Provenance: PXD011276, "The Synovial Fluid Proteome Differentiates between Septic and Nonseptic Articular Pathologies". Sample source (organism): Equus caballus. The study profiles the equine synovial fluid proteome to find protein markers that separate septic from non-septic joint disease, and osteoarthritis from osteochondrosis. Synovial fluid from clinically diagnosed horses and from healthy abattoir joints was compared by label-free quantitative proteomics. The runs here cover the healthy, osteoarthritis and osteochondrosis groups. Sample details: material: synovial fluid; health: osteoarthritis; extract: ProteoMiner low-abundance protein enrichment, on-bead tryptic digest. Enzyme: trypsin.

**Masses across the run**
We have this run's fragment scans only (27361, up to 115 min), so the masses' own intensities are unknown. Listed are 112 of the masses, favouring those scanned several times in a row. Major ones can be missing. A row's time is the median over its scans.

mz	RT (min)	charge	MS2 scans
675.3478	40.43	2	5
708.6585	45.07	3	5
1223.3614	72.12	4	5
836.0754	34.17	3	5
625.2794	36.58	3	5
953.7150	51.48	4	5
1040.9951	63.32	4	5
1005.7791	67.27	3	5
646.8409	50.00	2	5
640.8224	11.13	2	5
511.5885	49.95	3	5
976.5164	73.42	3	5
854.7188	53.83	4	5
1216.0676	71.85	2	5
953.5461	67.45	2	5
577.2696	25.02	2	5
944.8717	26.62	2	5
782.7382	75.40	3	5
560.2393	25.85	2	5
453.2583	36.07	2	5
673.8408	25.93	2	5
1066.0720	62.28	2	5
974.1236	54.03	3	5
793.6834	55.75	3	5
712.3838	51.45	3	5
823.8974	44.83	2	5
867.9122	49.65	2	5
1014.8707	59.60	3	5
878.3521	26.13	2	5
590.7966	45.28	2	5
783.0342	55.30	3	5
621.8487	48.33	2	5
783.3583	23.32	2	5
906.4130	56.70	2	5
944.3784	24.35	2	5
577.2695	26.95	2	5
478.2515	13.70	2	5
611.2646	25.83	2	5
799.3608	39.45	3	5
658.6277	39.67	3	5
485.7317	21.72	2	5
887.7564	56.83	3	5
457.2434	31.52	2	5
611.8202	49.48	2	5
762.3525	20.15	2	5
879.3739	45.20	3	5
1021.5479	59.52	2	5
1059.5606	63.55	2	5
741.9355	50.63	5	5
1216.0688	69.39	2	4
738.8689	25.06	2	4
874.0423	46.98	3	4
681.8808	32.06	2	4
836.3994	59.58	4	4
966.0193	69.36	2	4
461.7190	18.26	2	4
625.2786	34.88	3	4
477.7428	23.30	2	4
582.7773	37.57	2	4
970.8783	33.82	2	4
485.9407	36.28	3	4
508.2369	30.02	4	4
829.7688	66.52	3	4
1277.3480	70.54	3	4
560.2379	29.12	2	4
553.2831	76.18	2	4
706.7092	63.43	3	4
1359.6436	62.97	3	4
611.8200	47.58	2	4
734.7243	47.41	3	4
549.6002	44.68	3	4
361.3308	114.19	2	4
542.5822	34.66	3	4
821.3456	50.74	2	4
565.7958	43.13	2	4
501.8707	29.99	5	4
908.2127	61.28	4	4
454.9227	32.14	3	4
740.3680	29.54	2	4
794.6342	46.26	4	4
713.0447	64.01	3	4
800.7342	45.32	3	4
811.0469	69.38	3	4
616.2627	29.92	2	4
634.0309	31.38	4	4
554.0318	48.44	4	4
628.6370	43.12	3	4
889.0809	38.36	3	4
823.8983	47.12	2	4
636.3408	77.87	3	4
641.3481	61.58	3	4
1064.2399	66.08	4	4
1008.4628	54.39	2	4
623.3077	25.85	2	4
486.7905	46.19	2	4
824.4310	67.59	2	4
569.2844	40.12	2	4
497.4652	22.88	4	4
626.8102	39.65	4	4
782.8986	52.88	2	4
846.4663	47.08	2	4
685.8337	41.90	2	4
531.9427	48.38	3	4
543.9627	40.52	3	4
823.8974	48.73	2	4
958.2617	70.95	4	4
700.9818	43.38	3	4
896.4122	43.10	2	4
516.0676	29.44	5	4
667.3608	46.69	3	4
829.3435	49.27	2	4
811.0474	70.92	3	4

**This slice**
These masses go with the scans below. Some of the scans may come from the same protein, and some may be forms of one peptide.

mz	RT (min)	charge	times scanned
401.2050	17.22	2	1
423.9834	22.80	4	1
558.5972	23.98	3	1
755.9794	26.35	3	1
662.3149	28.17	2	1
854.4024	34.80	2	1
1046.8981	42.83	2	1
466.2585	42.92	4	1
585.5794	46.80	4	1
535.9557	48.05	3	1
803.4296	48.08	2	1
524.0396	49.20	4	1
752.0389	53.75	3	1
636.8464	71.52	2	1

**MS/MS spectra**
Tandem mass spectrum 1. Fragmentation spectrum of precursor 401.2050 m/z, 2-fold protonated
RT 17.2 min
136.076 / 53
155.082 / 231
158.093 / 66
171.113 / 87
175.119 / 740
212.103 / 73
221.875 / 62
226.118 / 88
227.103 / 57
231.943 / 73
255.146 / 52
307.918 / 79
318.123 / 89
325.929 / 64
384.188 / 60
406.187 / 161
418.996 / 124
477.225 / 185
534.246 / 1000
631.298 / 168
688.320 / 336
Peptide matches:
  IGPGAAC[Carbamidomethyl]R (99%)
From: Integrin beta-like protein 1 (ITGBL1, A0A9L0SZM1)
Ions assigned:
136.076 / 53 [n/a]
155.082 / 231 [internal-GP]
158.093 / 66 [y1-NH3]
171.113 / 87 [b2]
175.119 / 740 [y1]
212.103 / 73 [internal-GPG]
221.875 / 62 [n/a]
226.118 / 88 [internal-PGA]
227.103 / 57 [n/a]
231.943 / 73 [n/a]
255.146 / 52 [n/a]
307.918 / 79 [n/a]
318.123 / 89 [y2-NH3]
325.929 / 64 [n/a]
384.188 / 60 [n/a]
406.187 / 161 [y3]
418.996 / 124 [n/a]
477.225 / 185 [y4]
534.246 / 1000 [y5]
631.298 / 168 [y6]
688.320 / 336 [y7]

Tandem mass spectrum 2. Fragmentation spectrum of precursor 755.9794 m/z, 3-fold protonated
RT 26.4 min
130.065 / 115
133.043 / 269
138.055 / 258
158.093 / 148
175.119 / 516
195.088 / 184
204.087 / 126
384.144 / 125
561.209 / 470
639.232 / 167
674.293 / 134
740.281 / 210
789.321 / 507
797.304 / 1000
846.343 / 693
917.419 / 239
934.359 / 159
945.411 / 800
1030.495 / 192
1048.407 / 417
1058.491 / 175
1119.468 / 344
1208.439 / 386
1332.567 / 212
Peptide matches:
  RC[Carbamidomethyl]EDLDGVIC[Carbamidomethyl]GGHGTC[Carbamidomethyl]SC[Carbamidomethyl]GR (99%)
From: Integrin beta-like protein 1 (ITGBL1, A0A9L0SZM1)
Ions assigned:
130.065 / 115 [n/a]
133.043 / 269 [C(cam) immonium]
138.055 / 258 [n/a]
158.093 / 148 [y1-NH3]
175.119 / 516 [y1]
195.088 / 184 [internal-GH]
204.087 / 126 [n/a]
384.144 / 125 [n/a]
561.209 / 470 [b4]
639.232 / 167 [y5]
674.293 / 134 [b5]
740.281 / 210 [y6]
789.321 / 507 [b6]
797.304 / 1000 [y7]
846.343 / 693 [b7]
917.419 / 239 [a8]
934.359 / 159 [y8]
945.411 / 800 [b8]
1030.495 / 192 [a9]
1048.407 / 417 [y10]
1058.491 / 175 [b9]
1119.468 / 344 [n/a]
1208.439 / 386 [y11]
1332.567 / 212 [b12]

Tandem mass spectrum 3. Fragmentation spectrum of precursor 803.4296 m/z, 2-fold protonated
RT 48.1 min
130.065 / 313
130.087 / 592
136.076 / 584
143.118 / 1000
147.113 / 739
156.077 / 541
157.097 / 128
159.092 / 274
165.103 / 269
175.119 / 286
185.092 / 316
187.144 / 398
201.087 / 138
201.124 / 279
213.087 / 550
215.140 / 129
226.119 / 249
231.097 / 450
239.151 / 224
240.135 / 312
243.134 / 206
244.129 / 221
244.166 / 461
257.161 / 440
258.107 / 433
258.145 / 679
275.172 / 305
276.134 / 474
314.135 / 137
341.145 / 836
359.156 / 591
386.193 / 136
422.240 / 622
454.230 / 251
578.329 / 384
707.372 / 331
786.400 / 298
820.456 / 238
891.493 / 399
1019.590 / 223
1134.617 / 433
Peptide matches:
  GAETIDKALEGVFQK (99%)
From: BPI fold containing family A member 2 (BPIFA2, F7DU87)
Ions assigned:
130.065 / 313 [n/a]
130.087 / 592 [y1-NH3]
136.076 / 584 [n/a]
143.118 / 1000 [n/a]
147.113 / 739 [y1]
156.077 / 541 [n/a]
157.097 / 128 [internal-GV]
159.092 / 274 [n/a]
165.103 / 269 [n/a]
175.119 / 286 [n/a]
185.092 / 316 [n/a]
187.144 / 398 [internal-TI-CO]
201.087 / 138 [internal-AE]
201.124 / 279 [n/a]
213.087 / 550 [internal-ET-H2O]
215.140 / 129 [internal-TI]
226.119 / 249 [n/a]
231.097 / 450 [internal-ET]
239.151 / 224 [n/a]
240.135 / 312 [n/a]
243.134 / 206 [internal-LE]
244.129 / 221 [internal-DK]
244.166 / 461 [n/a]
257.161 / 440 [y2-H2O]
258.107 / 433 [b3]
258.145 / 679 [y2-NH3]
275.172 / 305 [y2]
276.134 / 474 [internal-FQ]
314.135 / 137 [n/a]
341.145 / 836 [b4-H2O]
359.156 / 591 [b4]
386.193 / 136 [n/a]
422.240 / 622 [y3]
454.230 / 251 [b5-H2O]
578.329 / 384 [y5]
707.372 / 331 [y6]
786.400 / 298 [b8]
820.456 / 238 [y7]
891.493 / 399 [y8]
1019.590 / 223 [y9]
1134.617 / 433 [y10]

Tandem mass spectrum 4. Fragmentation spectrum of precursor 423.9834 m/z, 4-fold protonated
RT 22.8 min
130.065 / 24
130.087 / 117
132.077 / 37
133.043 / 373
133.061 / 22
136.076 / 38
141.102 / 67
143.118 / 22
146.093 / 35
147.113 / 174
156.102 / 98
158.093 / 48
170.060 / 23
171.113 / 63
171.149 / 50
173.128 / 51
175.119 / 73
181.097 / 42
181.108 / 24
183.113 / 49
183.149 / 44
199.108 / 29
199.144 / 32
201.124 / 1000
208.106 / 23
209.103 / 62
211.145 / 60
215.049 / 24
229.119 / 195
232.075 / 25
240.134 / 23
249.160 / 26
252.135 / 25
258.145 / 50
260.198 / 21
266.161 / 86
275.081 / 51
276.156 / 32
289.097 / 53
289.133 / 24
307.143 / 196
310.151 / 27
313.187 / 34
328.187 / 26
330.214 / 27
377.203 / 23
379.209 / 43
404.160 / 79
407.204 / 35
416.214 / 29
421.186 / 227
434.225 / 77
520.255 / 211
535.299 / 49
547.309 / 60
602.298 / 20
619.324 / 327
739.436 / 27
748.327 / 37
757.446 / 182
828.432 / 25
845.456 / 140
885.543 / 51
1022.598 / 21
Peptide matches:
  IGAC[Carbamidomethyl]PTAHKPLLGTEK (99%)
From: Prosaposin (PSAP, F6YQM5)
Ions assigned:
130.065 / 24 [n/a]
130.087 / 117 [y1-NH3]
132.077 / 37 [n/a]
133.043 / 373 [C(cam) immonium]
133.061 / 22 [n/a]
136.076 / 38 [n/a]
141.102 / 67 [n/a]
143.118 / 22 [a2]
146.093 / 35 [n/a]
147.113 / 174 [y1]
156.102 / 98 [n/a]
158.093 / 48 [n/a]
170.060 / 23 [n/a]
171.113 / 63 [b2]
171.149 / 50 [n/a]
173.128 / 51 [n/a]
175.119 / 73 [n/a]
181.097 / 42 [n/a]
181.108 / 24 [n/a]
183.113 / 49 [n/a]
183.149 / 44 [n/a]
199.108 / 29 [n/a]
199.144 / 32 [n/a]
201.124 / 1000 [n/a]
208.106 / 23 [n/a]
209.103 / 62 [y4-NH3(2+)]
211.145 / 60 [n/a]
215.049 / 24 [n/a]
229.119 / 195 [n/a]
232.075 / 25 [n/a]
240.134 / 23 [n/a]
249.160 / 26 [n/a]
252.135 / 25 [n/a]
258.145 / 50 [y2-H2O]
260.198 / 21 [n/a]
266.161 / 86 [n/a]
275.081 / 51 [n/a]
276.156 / 32 [y2]
289.097 / 53 [n/a]
289.133 / 24 [n/a]
307.143 / 196 [n/a]
310.151 / 27 [n/a]
313.187 / 34 [n/a]
328.187 / 26 [n/a]
330.214 / 27 [n/a]
377.203 / 23 [y3]
379.209 / 43 [n/a]
404.160 / 79 [n/a]
407.204 / 35 [n/a]
416.214 / 29 [y4-H2O]
421.186 / 227 [n/a]
434.225 / 77 [y4]
520.255 / 211 [n/a]
535.299 / 49 [n/a]
547.309 / 60 [y5]
602.298 / 20 [n/a]
619.324 / 327 [n/a]
739.436 / 27 [y7-H2O]
748.327 / 37 [n/a]
757.446 / 182 [y7]
828.432 / 25 [n/a]
845.456 / 140 [n/a]
885.543 / 51 [y8]
1022.598 / 21 [y9]
Further peaks fit a co-eluting peptide: DIVVNC[Carbamidomethyl]K/2 at m/z 424.22, with b2 at 229.12, y2 at 307.14, b3 at 328.19, y3 at 421.19, y4 at 520.26, y5 at 619.32

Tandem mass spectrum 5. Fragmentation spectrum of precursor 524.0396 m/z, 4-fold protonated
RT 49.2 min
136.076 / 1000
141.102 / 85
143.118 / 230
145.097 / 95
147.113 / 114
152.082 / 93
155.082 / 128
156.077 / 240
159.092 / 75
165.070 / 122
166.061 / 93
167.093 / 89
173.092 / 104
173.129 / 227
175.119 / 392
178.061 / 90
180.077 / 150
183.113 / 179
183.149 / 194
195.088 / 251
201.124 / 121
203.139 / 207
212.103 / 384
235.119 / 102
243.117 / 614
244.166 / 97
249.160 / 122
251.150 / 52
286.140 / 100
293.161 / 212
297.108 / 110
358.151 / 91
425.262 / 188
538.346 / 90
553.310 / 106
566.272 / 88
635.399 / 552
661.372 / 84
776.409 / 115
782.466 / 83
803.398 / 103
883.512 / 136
Peptide matches:
  VTAPPHFSPLYTFPIHIR (90%)
From: Chondroitin sulfate proteoglycan 4 (CSPG4, F6T201)
Ions assigned:
136.076 / 1000 [Y immonium]
141.102 / 85 [n/a]
143.118 / 230 [n/a]
145.097 / 95 [internal-TA-CO]
147.113 / 114 [n/a]
152.082 / 93 [n/a]
155.082 / 128 [internal-TA-H2O]
156.077 / 240 [n/a]
159.092 / 75 [n/a]
165.070 / 122 [n/a]
166.061 / 93 [n/a]
167.093 / 89 [n/a]
173.092 / 104 [internal-TA]
173.129 / 227 [a2]
175.119 / 392 [y1]
178.061 / 90 [n/a]
180.077 / 150 [n/a]
183.113 / 179 [b2-H2O]
183.149 / 194 [n/a]
195.088 / 251 [n/a]
201.124 / 121 [b2]
203.139 / 207 [n/a]
212.103 / 384 [n/a]
235.119 / 102 [internal-PH]
243.117 / 614 [n/a]
244.166 / 97 [a3]
249.160 / 122 [n/a]
251.150 / 52 [internal-IH]
286.140 / 100 [n/a]
293.161 / 212 [b6-H2O(2+)]
297.108 / 110 [n/a]
358.151 / 91 [n/a]
425.262 / 188 [y3]
538.346 / 90 [y4]
553.310 / 106 [n/a]
566.272 / 88 [internal-PPHFS]
635.399 / 552 [y5]
661.372 / 84 [n/a]
776.409 / 115 [n/a]
782.466 / 83 [y6]
803.398 / 103 [n/a]
883.512 / 136 [y7]

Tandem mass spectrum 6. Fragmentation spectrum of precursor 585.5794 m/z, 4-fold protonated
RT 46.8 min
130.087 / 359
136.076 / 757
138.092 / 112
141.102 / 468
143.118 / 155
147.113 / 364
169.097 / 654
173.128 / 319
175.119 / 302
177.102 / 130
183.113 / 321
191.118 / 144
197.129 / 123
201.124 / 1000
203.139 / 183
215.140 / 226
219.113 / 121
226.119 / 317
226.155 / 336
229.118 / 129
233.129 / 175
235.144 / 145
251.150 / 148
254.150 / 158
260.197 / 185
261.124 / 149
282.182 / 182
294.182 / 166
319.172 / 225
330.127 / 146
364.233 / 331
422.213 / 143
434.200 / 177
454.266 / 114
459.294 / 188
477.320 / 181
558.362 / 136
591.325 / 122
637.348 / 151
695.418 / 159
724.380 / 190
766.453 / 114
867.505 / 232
Peptide matches:
  LIHLC[Carbamidomethyl]SPQELPALTAHVAQLK (99%)
From: Prosaposin (PSAP, F6YQM5)
Ions assigned:
130.087 / 359 [y1-NH3]
136.076 / 757 [n/a]
138.092 / 112 [n/a]
141.102 / 468 [n/a]
143.118 / 155 [n/a]
147.113 / 364 [y1]
169.097 / 654 [n/a]
173.128 / 319 [n/a]
175.119 / 302 [n/a]
177.102 / 130 [n/a]
183.113 / 321 [n/a]
191.118 / 144 [n/a]
197.129 / 123 [n/a]
201.124 / 1000 [n/a]
203.139 / 183 [n/a]
215.140 / 226 [n/a]
219.113 / 121 [n/a]
226.119 / 317 [n/a]
226.155 / 336 [n/a]
229.118 / 129 [n/a]
233.129 / 175 [n/a]
235.144 / 145 [n/a]
251.150 / 148 [n/a]
254.150 / 158 [n/a]
260.197 / 185 [y2]
261.124 / 149 [n/a]
282.182 / 182 [internal-LPA]
294.182 / 166 [n/a]
319.172 / 225 [n/a]
330.127 / 146 [n/a]
364.233 / 331 [b3]
422.213 / 143 [n/a]
434.200 / 177 [n/a]
454.266 / 114 [internal-PALTA]
459.294 / 188 [y4]
477.320 / 181 [b4]
558.362 / 136 [y5]
591.325 / 122 [internal-PALTAH]
637.348 / 151 [b5]
695.418 / 159 [y6]
724.380 / 190 [b6]
766.453 / 114 [y7]
867.505 / 232 [y8]

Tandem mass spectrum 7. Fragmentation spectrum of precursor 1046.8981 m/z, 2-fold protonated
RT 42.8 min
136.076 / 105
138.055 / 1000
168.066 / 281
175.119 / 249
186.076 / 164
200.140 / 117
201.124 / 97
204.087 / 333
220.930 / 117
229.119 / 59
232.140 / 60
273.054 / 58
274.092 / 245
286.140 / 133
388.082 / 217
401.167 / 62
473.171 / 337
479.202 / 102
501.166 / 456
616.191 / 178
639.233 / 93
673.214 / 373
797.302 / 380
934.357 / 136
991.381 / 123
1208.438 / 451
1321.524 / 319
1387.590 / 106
Relative to scan 2, this peptide measures about 173.13 Da lighter. The peaks in common include that scan's y1, y5, y7, y8 and y11. Shifted by that mass: scan 2's b4 to 388.08 (b3 here), b5 to 501.17 (b4 here), b6 to 616.19 (b5 here), b7 to 673.21 (b6 here).
Peptide matches:
  C[Pyro-carbamidomethyl]EDLDGVIC[Carbamidomethyl]GGHGTC[Carbamidomethyl]SC[Carbamidomethyl]GR (75%)
From: Integrin beta-like protein 1 (ITGBL1, A0A9L0SZM1), if the peptide is right
Ions assigned:
136.076 / 105 [n/a]
138.055 / 1000 [n/a]
168.066 / 281 [n/a]
175.119 / 249 [y1]
186.076 / 164 [n/a]
200.140 / 117 [n/a]
201.124 / 97 [internal-DL-CO]
204.087 / 333 [n/a]
220.930 / 117 [n/a]
229.119 / 59 [internal-DL]
232.140 / 60 [y2]
273.054 / 58 [b2]
274.092 / 245 [n/a]
286.140 / 133 [internal-LDG]
388.082 / 217 [b3]
401.167 / 62 [internal-DLDG]
473.171 / 337 [a4]
479.202 / 102 [y4]
501.166 / 456 [b4]
616.191 / 178 [b5]
639.233 / 93 [y5]
673.214 / 373 [b6]
797.302 / 380 [y7]
934.357 / 136 [y8]
991.381 / 123 [y9]
1208.438 / 451 [y11]
1321.524 / 319 [y12]
1387.590 / 106 [n/a]

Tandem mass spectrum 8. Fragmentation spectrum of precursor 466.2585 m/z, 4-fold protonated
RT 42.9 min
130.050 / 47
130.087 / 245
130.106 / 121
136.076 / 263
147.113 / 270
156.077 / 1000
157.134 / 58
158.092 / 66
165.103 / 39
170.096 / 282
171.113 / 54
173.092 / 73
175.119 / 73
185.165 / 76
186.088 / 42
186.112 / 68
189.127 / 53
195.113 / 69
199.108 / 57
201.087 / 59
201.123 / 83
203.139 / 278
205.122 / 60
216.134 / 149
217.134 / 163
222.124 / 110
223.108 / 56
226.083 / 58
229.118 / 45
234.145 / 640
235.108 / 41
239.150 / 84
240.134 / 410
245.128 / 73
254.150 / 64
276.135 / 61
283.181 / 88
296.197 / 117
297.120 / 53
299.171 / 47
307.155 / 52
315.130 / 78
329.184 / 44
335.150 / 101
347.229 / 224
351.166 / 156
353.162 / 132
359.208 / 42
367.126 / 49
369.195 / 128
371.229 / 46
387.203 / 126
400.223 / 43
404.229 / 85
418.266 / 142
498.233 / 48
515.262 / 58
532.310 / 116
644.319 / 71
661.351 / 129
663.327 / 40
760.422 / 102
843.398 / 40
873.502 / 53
Peptide matches:
  QKFQEAEKLVENALSK (99%)
From: BPI fold containing family A member 2 (BPIFA2, F7DU87)
Ions assigned:
130.050 / 47 [n/a]
130.087 / 245 [y1-NH3]
130.106 / 121 [n/a]
136.076 / 263 [n/a]
147.113 / 270 [y1]
156.077 / 1000 [n/a]
157.134 / 58 [n/a]
158.092 / 66 [n/a]
165.103 / 39 [n/a]
170.096 / 282 [n/a]
171.113 / 54 [n/a]
173.092 / 73 [n/a]
175.119 / 73 [n/a]
185.165 / 76 [n/a]
186.088 / 42 [n/a]
186.112 / 68 [n/a]
189.127 / 53 [n/a]
195.113 / 69 [n/a]
199.108 / 57 [n/a]
201.087 / 59 [n/a]
201.123 / 83 [y4-NH3(2+)]
203.139 / 278 [n/a]
205.122 / 60 [n/a]
216.134 / 149 [y2-H2O]
217.134 / 163 [n/a]
222.124 / 110 [n/a]
223.108 / 56 [n/a]
226.083 / 58 [n/a]
229.118 / 45 [n/a]
234.145 / 640 [y2]
235.108 / 41 [n/a]
239.150 / 84 [b2-H2O]
240.134 / 410 [b2-NH3]
245.128 / 73 [n/a]
254.150 / 64 [n/a]
276.135 / 61 [n/a]
283.181 / 88 [n/a]
296.197 / 117 [n/a]
297.120 / 53 [internal-ENA-H2O]
299.171 / 47 [internal-NAL]
307.155 / 52 [n/a]
315.130 / 78 [internal-ENA]
329.184 / 44 [internal-AEK]
335.150 / 101 [n/a]
347.229 / 224 [y3]
351.166 / 156 [n/a]
353.162 / 132 [n/a]
359.208 / 42 [n/a]
367.126 / 49 [n/a]
369.195 / 128 [n/a]
371.229 / 46 [internal-EKL]
387.203 / 126 [b3-NH3]
400.223 / 43 [n/a]
404.229 / 85 [b3]
418.266 / 142 [y4]
498.233 / 48 [n/a]
515.262 / 58 [b4-NH3]
532.310 / 116 [y5]
644.319 / 71 [y6-NH3]
661.351 / 129 [y6]
663.327 / 40 [n/a]
760.422 / 102 [y7]
843.398 / 40 [b7-H2O]
873.502 / 53 [y8]

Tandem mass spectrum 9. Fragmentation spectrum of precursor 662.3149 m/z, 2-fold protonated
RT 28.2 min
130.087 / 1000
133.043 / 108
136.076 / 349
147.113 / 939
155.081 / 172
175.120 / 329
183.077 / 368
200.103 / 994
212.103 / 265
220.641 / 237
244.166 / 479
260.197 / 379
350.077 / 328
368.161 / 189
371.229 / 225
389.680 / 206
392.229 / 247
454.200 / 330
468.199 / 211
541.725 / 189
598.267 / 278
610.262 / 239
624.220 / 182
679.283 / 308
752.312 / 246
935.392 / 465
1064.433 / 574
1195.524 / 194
Peptide matches: not identified

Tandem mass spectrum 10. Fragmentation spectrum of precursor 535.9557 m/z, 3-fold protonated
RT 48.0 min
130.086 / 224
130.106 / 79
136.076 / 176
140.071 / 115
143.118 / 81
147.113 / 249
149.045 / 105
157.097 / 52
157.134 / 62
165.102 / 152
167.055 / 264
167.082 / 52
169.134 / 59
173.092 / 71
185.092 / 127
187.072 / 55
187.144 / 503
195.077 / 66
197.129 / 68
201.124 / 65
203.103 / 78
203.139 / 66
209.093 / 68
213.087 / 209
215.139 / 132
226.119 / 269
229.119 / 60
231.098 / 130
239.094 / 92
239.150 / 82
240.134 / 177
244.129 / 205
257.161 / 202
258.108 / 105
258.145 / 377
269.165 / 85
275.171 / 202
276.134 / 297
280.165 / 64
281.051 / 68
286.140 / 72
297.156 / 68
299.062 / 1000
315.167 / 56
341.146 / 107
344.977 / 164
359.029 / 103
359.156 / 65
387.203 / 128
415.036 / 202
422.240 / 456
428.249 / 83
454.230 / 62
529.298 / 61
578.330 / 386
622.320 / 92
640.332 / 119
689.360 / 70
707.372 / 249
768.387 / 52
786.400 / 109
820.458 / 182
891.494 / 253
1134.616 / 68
Same neutral mass as scan 3, at another charge and at about the same time. Shared peaks include scan 3's y1, y2, y3, y5, y6, y7, y8 and y10.
Peptide matches:
  GAETIDKALEGVFQK (99%)
From: BPI fold containing family A member 2 (BPIFA2, F7DU87)
Ions assigned:
130.086 / 224 [y1-NH3]
130.106 / 79 [n/a]
136.076 / 176 [n/a]
140.071 / 115 [n/a]
143.118 / 81 [n/a]
147.113 / 249 [y1]
149.045 / 105 [n/a]
157.097 / 52 [n/a]
157.134 / 62 [n/a]
165.102 / 152 [n/a]
167.055 / 264 [n/a]
167.082 / 52 [n/a]
169.134 / 59 [n/a]
173.092 / 71 [n/a]
185.092 / 127 [n/a]
187.072 / 55 [n/a]
187.144 / 503 [n/a]
195.077 / 66 [n/a]
197.129 / 68 [n/a]
201.124 / 65 [n/a]
203.103 / 78 [n/a]
203.139 / 66 [n/a]
209.093 / 68 [n/a]
213.087 / 209 [n/a]
215.139 / 132 [n/a]
226.119 / 269 [n/a]
229.119 / 60 [n/a]
231.098 / 130 [n/a]
239.094 / 92 [n/a]
239.150 / 82 [n/a]
240.134 / 177 [n/a]
244.129 / 205 [n/a]
257.161 / 202 [y2-H2O]
258.108 / 105 [b3]
258.145 / 377 [y2-NH3]
269.165 / 85 [n/a]
275.171 / 202 [y2]
276.134 / 297 [n/a]
280.165 / 64 [n/a]
281.051 / 68 [n/a]
286.140 / 72 [internal-EGV]
297.156 / 68 [n/a]
299.062 / 1000 [n/a]
315.167 / 56 [internal-DKA]
341.146 / 107 [b4-H2O]
344.977 / 164 [n/a]
359.029 / 103 [n/a]
359.156 / 65 [b4]
387.203 / 128 [n/a]
415.036 / 202 [n/a]
422.240 / 456 [y3]
428.249 / 83 [internal-IDKA]
454.230 / 62 [b5-H2O]
529.298 / 61 [n/a]
578.330 / 386 [y5]
622.320 / 92 [n/a]
640.332 / 119 [n/a]
689.360 / 70 [y6-H2O]
707.372 / 249 [y6]
768.387 / 52 [b8-H2O]
786.400 / 109 [b8]
820.458 / 182 [y7]
891.494 / 253 [y8]
1134.616 / 68 [y10]

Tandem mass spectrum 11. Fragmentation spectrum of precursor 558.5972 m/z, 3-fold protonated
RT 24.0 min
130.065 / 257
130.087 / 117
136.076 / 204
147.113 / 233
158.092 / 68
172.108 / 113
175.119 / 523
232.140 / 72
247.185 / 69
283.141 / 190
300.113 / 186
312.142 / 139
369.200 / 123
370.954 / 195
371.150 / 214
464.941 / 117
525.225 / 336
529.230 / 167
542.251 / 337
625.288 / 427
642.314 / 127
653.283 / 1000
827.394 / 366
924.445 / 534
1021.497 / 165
Peptide matches:
  C[Pyro-carbamidomethyl]RAPGQPPGGALC[Carbamidomethyl]HGR (75%)
From: Integrin beta-like protein 1 (ITGBL1, A0A9L0SZM1), if the peptide is right
Ions assigned:
130.065 / 257 [n/a]
130.087 / 117 [n/a]
136.076 / 204 [n/a]
147.113 / 233 [n/a]
158.092 / 68 [y1-NH3]
172.108 / 113 [n/a]
175.119 / 523 [y1]
232.140 / 72 [y2]
247.185 / 69 [n/a]
283.141 / 190 [internal-PGQ]
300.113 / 186 [b2]
312.142 / 139 [n/a]
369.200 / 123 [y3]
370.954 / 195 [n/a]
371.150 / 214 [b3]
464.941 / 117 [n/a]
525.225 / 336 [b5]
529.230 / 167 [y4]
542.251 / 337 [n/a]
625.288 / 427 [y5-NH3]
642.314 / 127 [y5]
653.283 / 1000 [b6]
827.394 / 366 [y8]
924.445 / 534 [y9]
1021.497 / 165 [y10]

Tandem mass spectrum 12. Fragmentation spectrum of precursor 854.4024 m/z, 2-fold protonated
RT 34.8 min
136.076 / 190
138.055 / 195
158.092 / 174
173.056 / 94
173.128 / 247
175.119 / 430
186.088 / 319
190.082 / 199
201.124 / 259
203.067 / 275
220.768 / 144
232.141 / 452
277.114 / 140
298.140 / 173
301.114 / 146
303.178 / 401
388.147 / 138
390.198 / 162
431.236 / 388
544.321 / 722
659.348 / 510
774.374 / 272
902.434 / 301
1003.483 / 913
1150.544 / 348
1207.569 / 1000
Peptide matches:
  LSDGQGFTQDDLQAGR (99%)
From: Chondroitin sulfate proteoglycan 4 (CSPG4, F6T201)
Ions assigned:
136.076 / 190 [n/a]
138.055 / 195 [n/a]
158.092 / 174 [y1-NH3]
173.056 / 94 [internal-DG]
173.128 / 247 [a2]
175.119 / 430 [y1]
186.088 / 319 [internal-GQ]
190.082 / 199 [n/a]
201.124 / 259 [b2]
203.067 / 275 [internal-SD]
220.768 / 144 [n/a]
232.141 / 452 [y2]
277.114 / 140 [n/a]
298.140 / 173 [b3-H2O]
301.114 / 146 [internal-DGQ]
303.178 / 401 [y3]
388.147 / 138 [internal-SDGQ]
390.198 / 162 [n/a]
431.236 / 388 [y4]
544.321 / 722 [y5]
659.348 / 510 [y6]
774.374 / 272 [y7]
902.434 / 301 [y8]
1003.483 / 913 [y9]
1150.544 / 348 [y10]
1207.569 / 1000 [y11]

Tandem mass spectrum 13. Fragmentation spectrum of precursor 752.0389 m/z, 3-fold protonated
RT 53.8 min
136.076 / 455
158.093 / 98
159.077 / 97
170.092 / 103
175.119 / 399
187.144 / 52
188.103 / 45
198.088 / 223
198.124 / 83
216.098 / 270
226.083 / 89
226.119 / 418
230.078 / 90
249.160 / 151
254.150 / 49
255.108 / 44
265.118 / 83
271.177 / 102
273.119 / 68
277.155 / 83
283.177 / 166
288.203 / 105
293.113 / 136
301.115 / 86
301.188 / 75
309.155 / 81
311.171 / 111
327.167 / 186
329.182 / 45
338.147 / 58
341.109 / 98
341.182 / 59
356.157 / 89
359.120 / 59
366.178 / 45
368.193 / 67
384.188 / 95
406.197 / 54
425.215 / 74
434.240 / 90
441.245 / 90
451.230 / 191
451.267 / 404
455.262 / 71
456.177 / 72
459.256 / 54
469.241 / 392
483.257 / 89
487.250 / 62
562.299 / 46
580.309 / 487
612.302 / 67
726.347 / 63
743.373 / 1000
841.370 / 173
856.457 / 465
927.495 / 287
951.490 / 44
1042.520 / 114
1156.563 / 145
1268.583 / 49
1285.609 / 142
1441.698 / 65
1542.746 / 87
Peptide matches:
  GGTLGTPQTGVENDALYEYLR (99%)
From: C-type lectin domain family 3 member B (CLEC3B, A0A3Q2GT53)
Ions assigned:
136.076 / 455 [Y immonium]
158.093 / 98 [y1-NH3]
159.077 / 97 [internal-GT]
170.092 / 103 [n/a]
175.119 / 399 [y1]
187.144 / 52 [n/a]
188.103 / 45 [a3]
198.088 / 223 [b3-H2O]
198.124 / 83 [internal-PQ-CO]
216.098 / 270 [b3]
226.083 / 89 [n/a]
226.119 / 418 [internal-PQ]
230.078 / 90 [internal-ND]
249.160 / 151 [internal-LY-CO]
254.150 / 49 [n/a]
255.108 / 44 [n/a]
265.118 / 83 [internal-YE-CO]
271.177 / 102 [y2-NH3]
273.119 / 68 [n/a]
277.155 / 83 [internal-LY]
283.177 / 166 [n/a]
288.203 / 105 [y2]
293.113 / 136 [internal-YE]
301.115 / 86 [internal-NDA]
301.188 / 75 [a4]
309.155 / 81 [internal-TPQ-H2O]
311.171 / 111 [b4-H2O]
327.167 / 186 [internal-TPQ]
329.182 / 45 [b4]
338.147 / 58 [n/a]
341.109 / 98 [internal-END-H2O]
341.182 / 59 [n/a]
356.157 / 89 [n/a]
359.120 / 59 [internal-END]
366.178 / 45 [n/a]
368.193 / 67 [b5-H2O]
384.188 / 95 [internal-GTPQ]
406.197 / 54 [internal-LYE]
425.215 / 74 [n/a]
434.240 / 90 [y3-NH3]
441.245 / 90 [n/a]
451.230 / 191 [n/a]
451.267 / 404 [y3]
455.262 / 71 [n/a]
456.177 / 72 [internal-YEY]
459.256 / 54 [a6]
469.241 / 392 [b6-H2O]
483.257 / 89 [internal-PQTGV]
487.250 / 62 [b6]
562.299 / 46 [y4-H2O]
580.309 / 487 [y4]
612.302 / 67 [internal-PQTGVE]
726.347 / 63 [y5-NH3]
743.373 / 1000 [y5]
841.370 / 173 [n/a]
856.457 / 465 [y6]
927.495 / 287 [y7]
951.490 / 44 [b11-H2O]
1042.520 / 114 [y8]
1156.563 / 145 [y9]
1268.583 / 49 [y10-NH3]
1285.609 / 142 [y10]
1441.698 / 65 [y12]
1542.746 / 87 [y13]

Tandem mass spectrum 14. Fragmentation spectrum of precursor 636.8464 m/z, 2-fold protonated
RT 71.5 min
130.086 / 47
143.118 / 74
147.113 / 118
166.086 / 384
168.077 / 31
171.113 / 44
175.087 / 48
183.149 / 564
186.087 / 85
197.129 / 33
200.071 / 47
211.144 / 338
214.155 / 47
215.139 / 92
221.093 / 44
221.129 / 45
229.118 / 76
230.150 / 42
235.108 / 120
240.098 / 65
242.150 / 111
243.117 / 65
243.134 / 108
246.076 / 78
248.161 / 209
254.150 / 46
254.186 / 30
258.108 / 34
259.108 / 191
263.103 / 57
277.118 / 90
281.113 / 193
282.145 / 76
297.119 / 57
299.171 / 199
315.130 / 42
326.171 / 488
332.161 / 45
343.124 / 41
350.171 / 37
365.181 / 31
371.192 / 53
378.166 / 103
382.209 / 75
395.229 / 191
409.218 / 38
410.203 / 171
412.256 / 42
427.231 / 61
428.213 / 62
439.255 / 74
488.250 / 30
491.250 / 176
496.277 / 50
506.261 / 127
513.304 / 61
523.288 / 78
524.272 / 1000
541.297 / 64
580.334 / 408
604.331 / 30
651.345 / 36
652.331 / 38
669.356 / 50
Peptide matches:
  LEQGIQLPLDF (99%)
From: a variant or close relative of BPI fold containing family A member 2 (BPIFA2, F7DU87)
Ions assigned:
130.086 / 47 [n/a]
143.118 / 74 [n/a]
147.113 / 118 [n/a]
166.086 / 384 [y1]
168.077 / 31 [n/a]
171.113 / 44 [n/a]
175.087 / 48 [n/a]
183.149 / 564 [n/a]
186.087 / 85 [n/a]
197.129 / 33 [n/a]
200.071 / 47 [n/a]
211.144 / 338 [n/a]
214.155 / 47 [n/a]
215.139 / 92 [a2]
221.093 / 44 [n/a]
221.129 / 45 [n/a]
229.118 / 76 [n/a]
230.150 / 42 [n/a]
235.108 / 120 [n/a]
240.098 / 65 [n/a]
242.150 / 111 [n/a]
243.117 / 65 [n/a]
243.134 / 108 [b2]
246.076 / 78 [n/a]
248.161 / 209 [n/a]
254.150 / 46 [n/a]
254.186 / 30 [n/a]
258.108 / 34 [n/a]
259.108 / 191 [n/a]
263.103 / 57 [y2-H2O]
277.118 / 90 [n/a]
281.113 / 193 [y2]
282.145 / 76 [n/a]
297.119 / 57 [internal-EQG-H2O]
299.171 / 199 [internal-QGI]
315.130 / 42 [internal-EQG]
326.171 / 488 [internal-PLD]
332.161 / 45 [n/a]
343.124 / 41 [n/a]
350.171 / 37 [n/a]
365.181 / 31 [n/a]
371.192 / 53 [b3]
378.166 / 103 [n/a]
382.209 / 75 [n/a]
395.229 / 191 [n/a]
409.218 / 38 [n/a]
410.203 / 171 [b4-H2O]
412.256 / 42 [internal-GIQL]
427.231 / 61 [internal-QGIQ]
428.213 / 62 [b4]
439.255 / 74 [internal-LPLD]
488.250 / 30 [n/a]
491.250 / 176 [y4]
496.277 / 50 [n/a]
506.261 / 127 [n/a]
513.304 / 61 [a5]
523.288 / 78 [b5-H2O]
524.272 / 1000 [b5-NH3]
541.297 / 64 [b5]
580.334 / 408 [n/a]
604.331 / 30 [y5]
651.345 / 36 [b6-H2O]
652.331 / 38 [b6-NH3]
669.356 / 50 [b6]

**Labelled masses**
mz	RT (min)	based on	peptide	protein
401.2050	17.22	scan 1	IGPGAAC[Carbamidomethyl]R	ITGBL1
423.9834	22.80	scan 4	IGAC[Carbamidomethyl]PTAHKPLLGTEK	PSAP
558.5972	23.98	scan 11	C[Pyro-carbamidomethyl]RAPGQPPGGALC[Carbamidomethyl]HGR (uncertain)	ITGBL1, if the peptide is right
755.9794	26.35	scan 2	RC[Carbamidomethyl]EDLDGVIC[Carbamidomethyl]GGHGTC[Carbamidomethyl]SC[Carbamidomethyl]GR	ITGBL1
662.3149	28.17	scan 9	no label	-
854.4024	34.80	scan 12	LSDGQGFTQDDLQAGR	CSPG4
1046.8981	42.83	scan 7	C[Pyro-carbamidomethyl]EDLDGVIC[Carbamidomethyl]GGHGTC[Carbamidomethyl]SC[Carbamidomethyl]GR (uncertain)	ITGBL1, if the peptide is right
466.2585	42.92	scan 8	QKFQEAEKLVENALSK	BPIFA2
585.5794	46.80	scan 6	LIHLC[Carbamidomethyl]SPQELPALTAHVAQLK	PSAP
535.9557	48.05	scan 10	GAETIDKALEGVFQK	BPIFA2
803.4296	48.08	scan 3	GAETIDKALEGVFQK	BPIFA2
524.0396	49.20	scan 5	VTAPPHFSPLYTFPIHIR	CSPG4
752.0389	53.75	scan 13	GGTLGTPQTGVENDALYEYLR	CLEC3B
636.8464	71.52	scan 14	LEQGIQLPLDF	a variant or close relative of BPIFA2

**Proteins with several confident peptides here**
- Scans 1 and 2: 2 peptides of Integrin beta-like protein 1 (ITGBL1, A0A9L0SZM1). These scans cover residues 34-41 and 367-386 of its 494 residues. Scans 7 and 11 may belong here too.
- Scans 3, 8, 10 and 14: 3 peptides of BPI fold containing family A member 2 (BPIFA2, F7DU87) or of its close relatives.
- Scans 4 and 6: 2 peptides of Prosaposin (PSAP, F6YQM5). These scans cover residues 383-403 and 478-493 of its 551 residues.
- Scans 5 and 12: 2 peptides of Chondroitin sulfate proteoglycan 4 (CSPG4, F6T201). These scans cover residues 846-861 and 882-899 of its 2326 residues.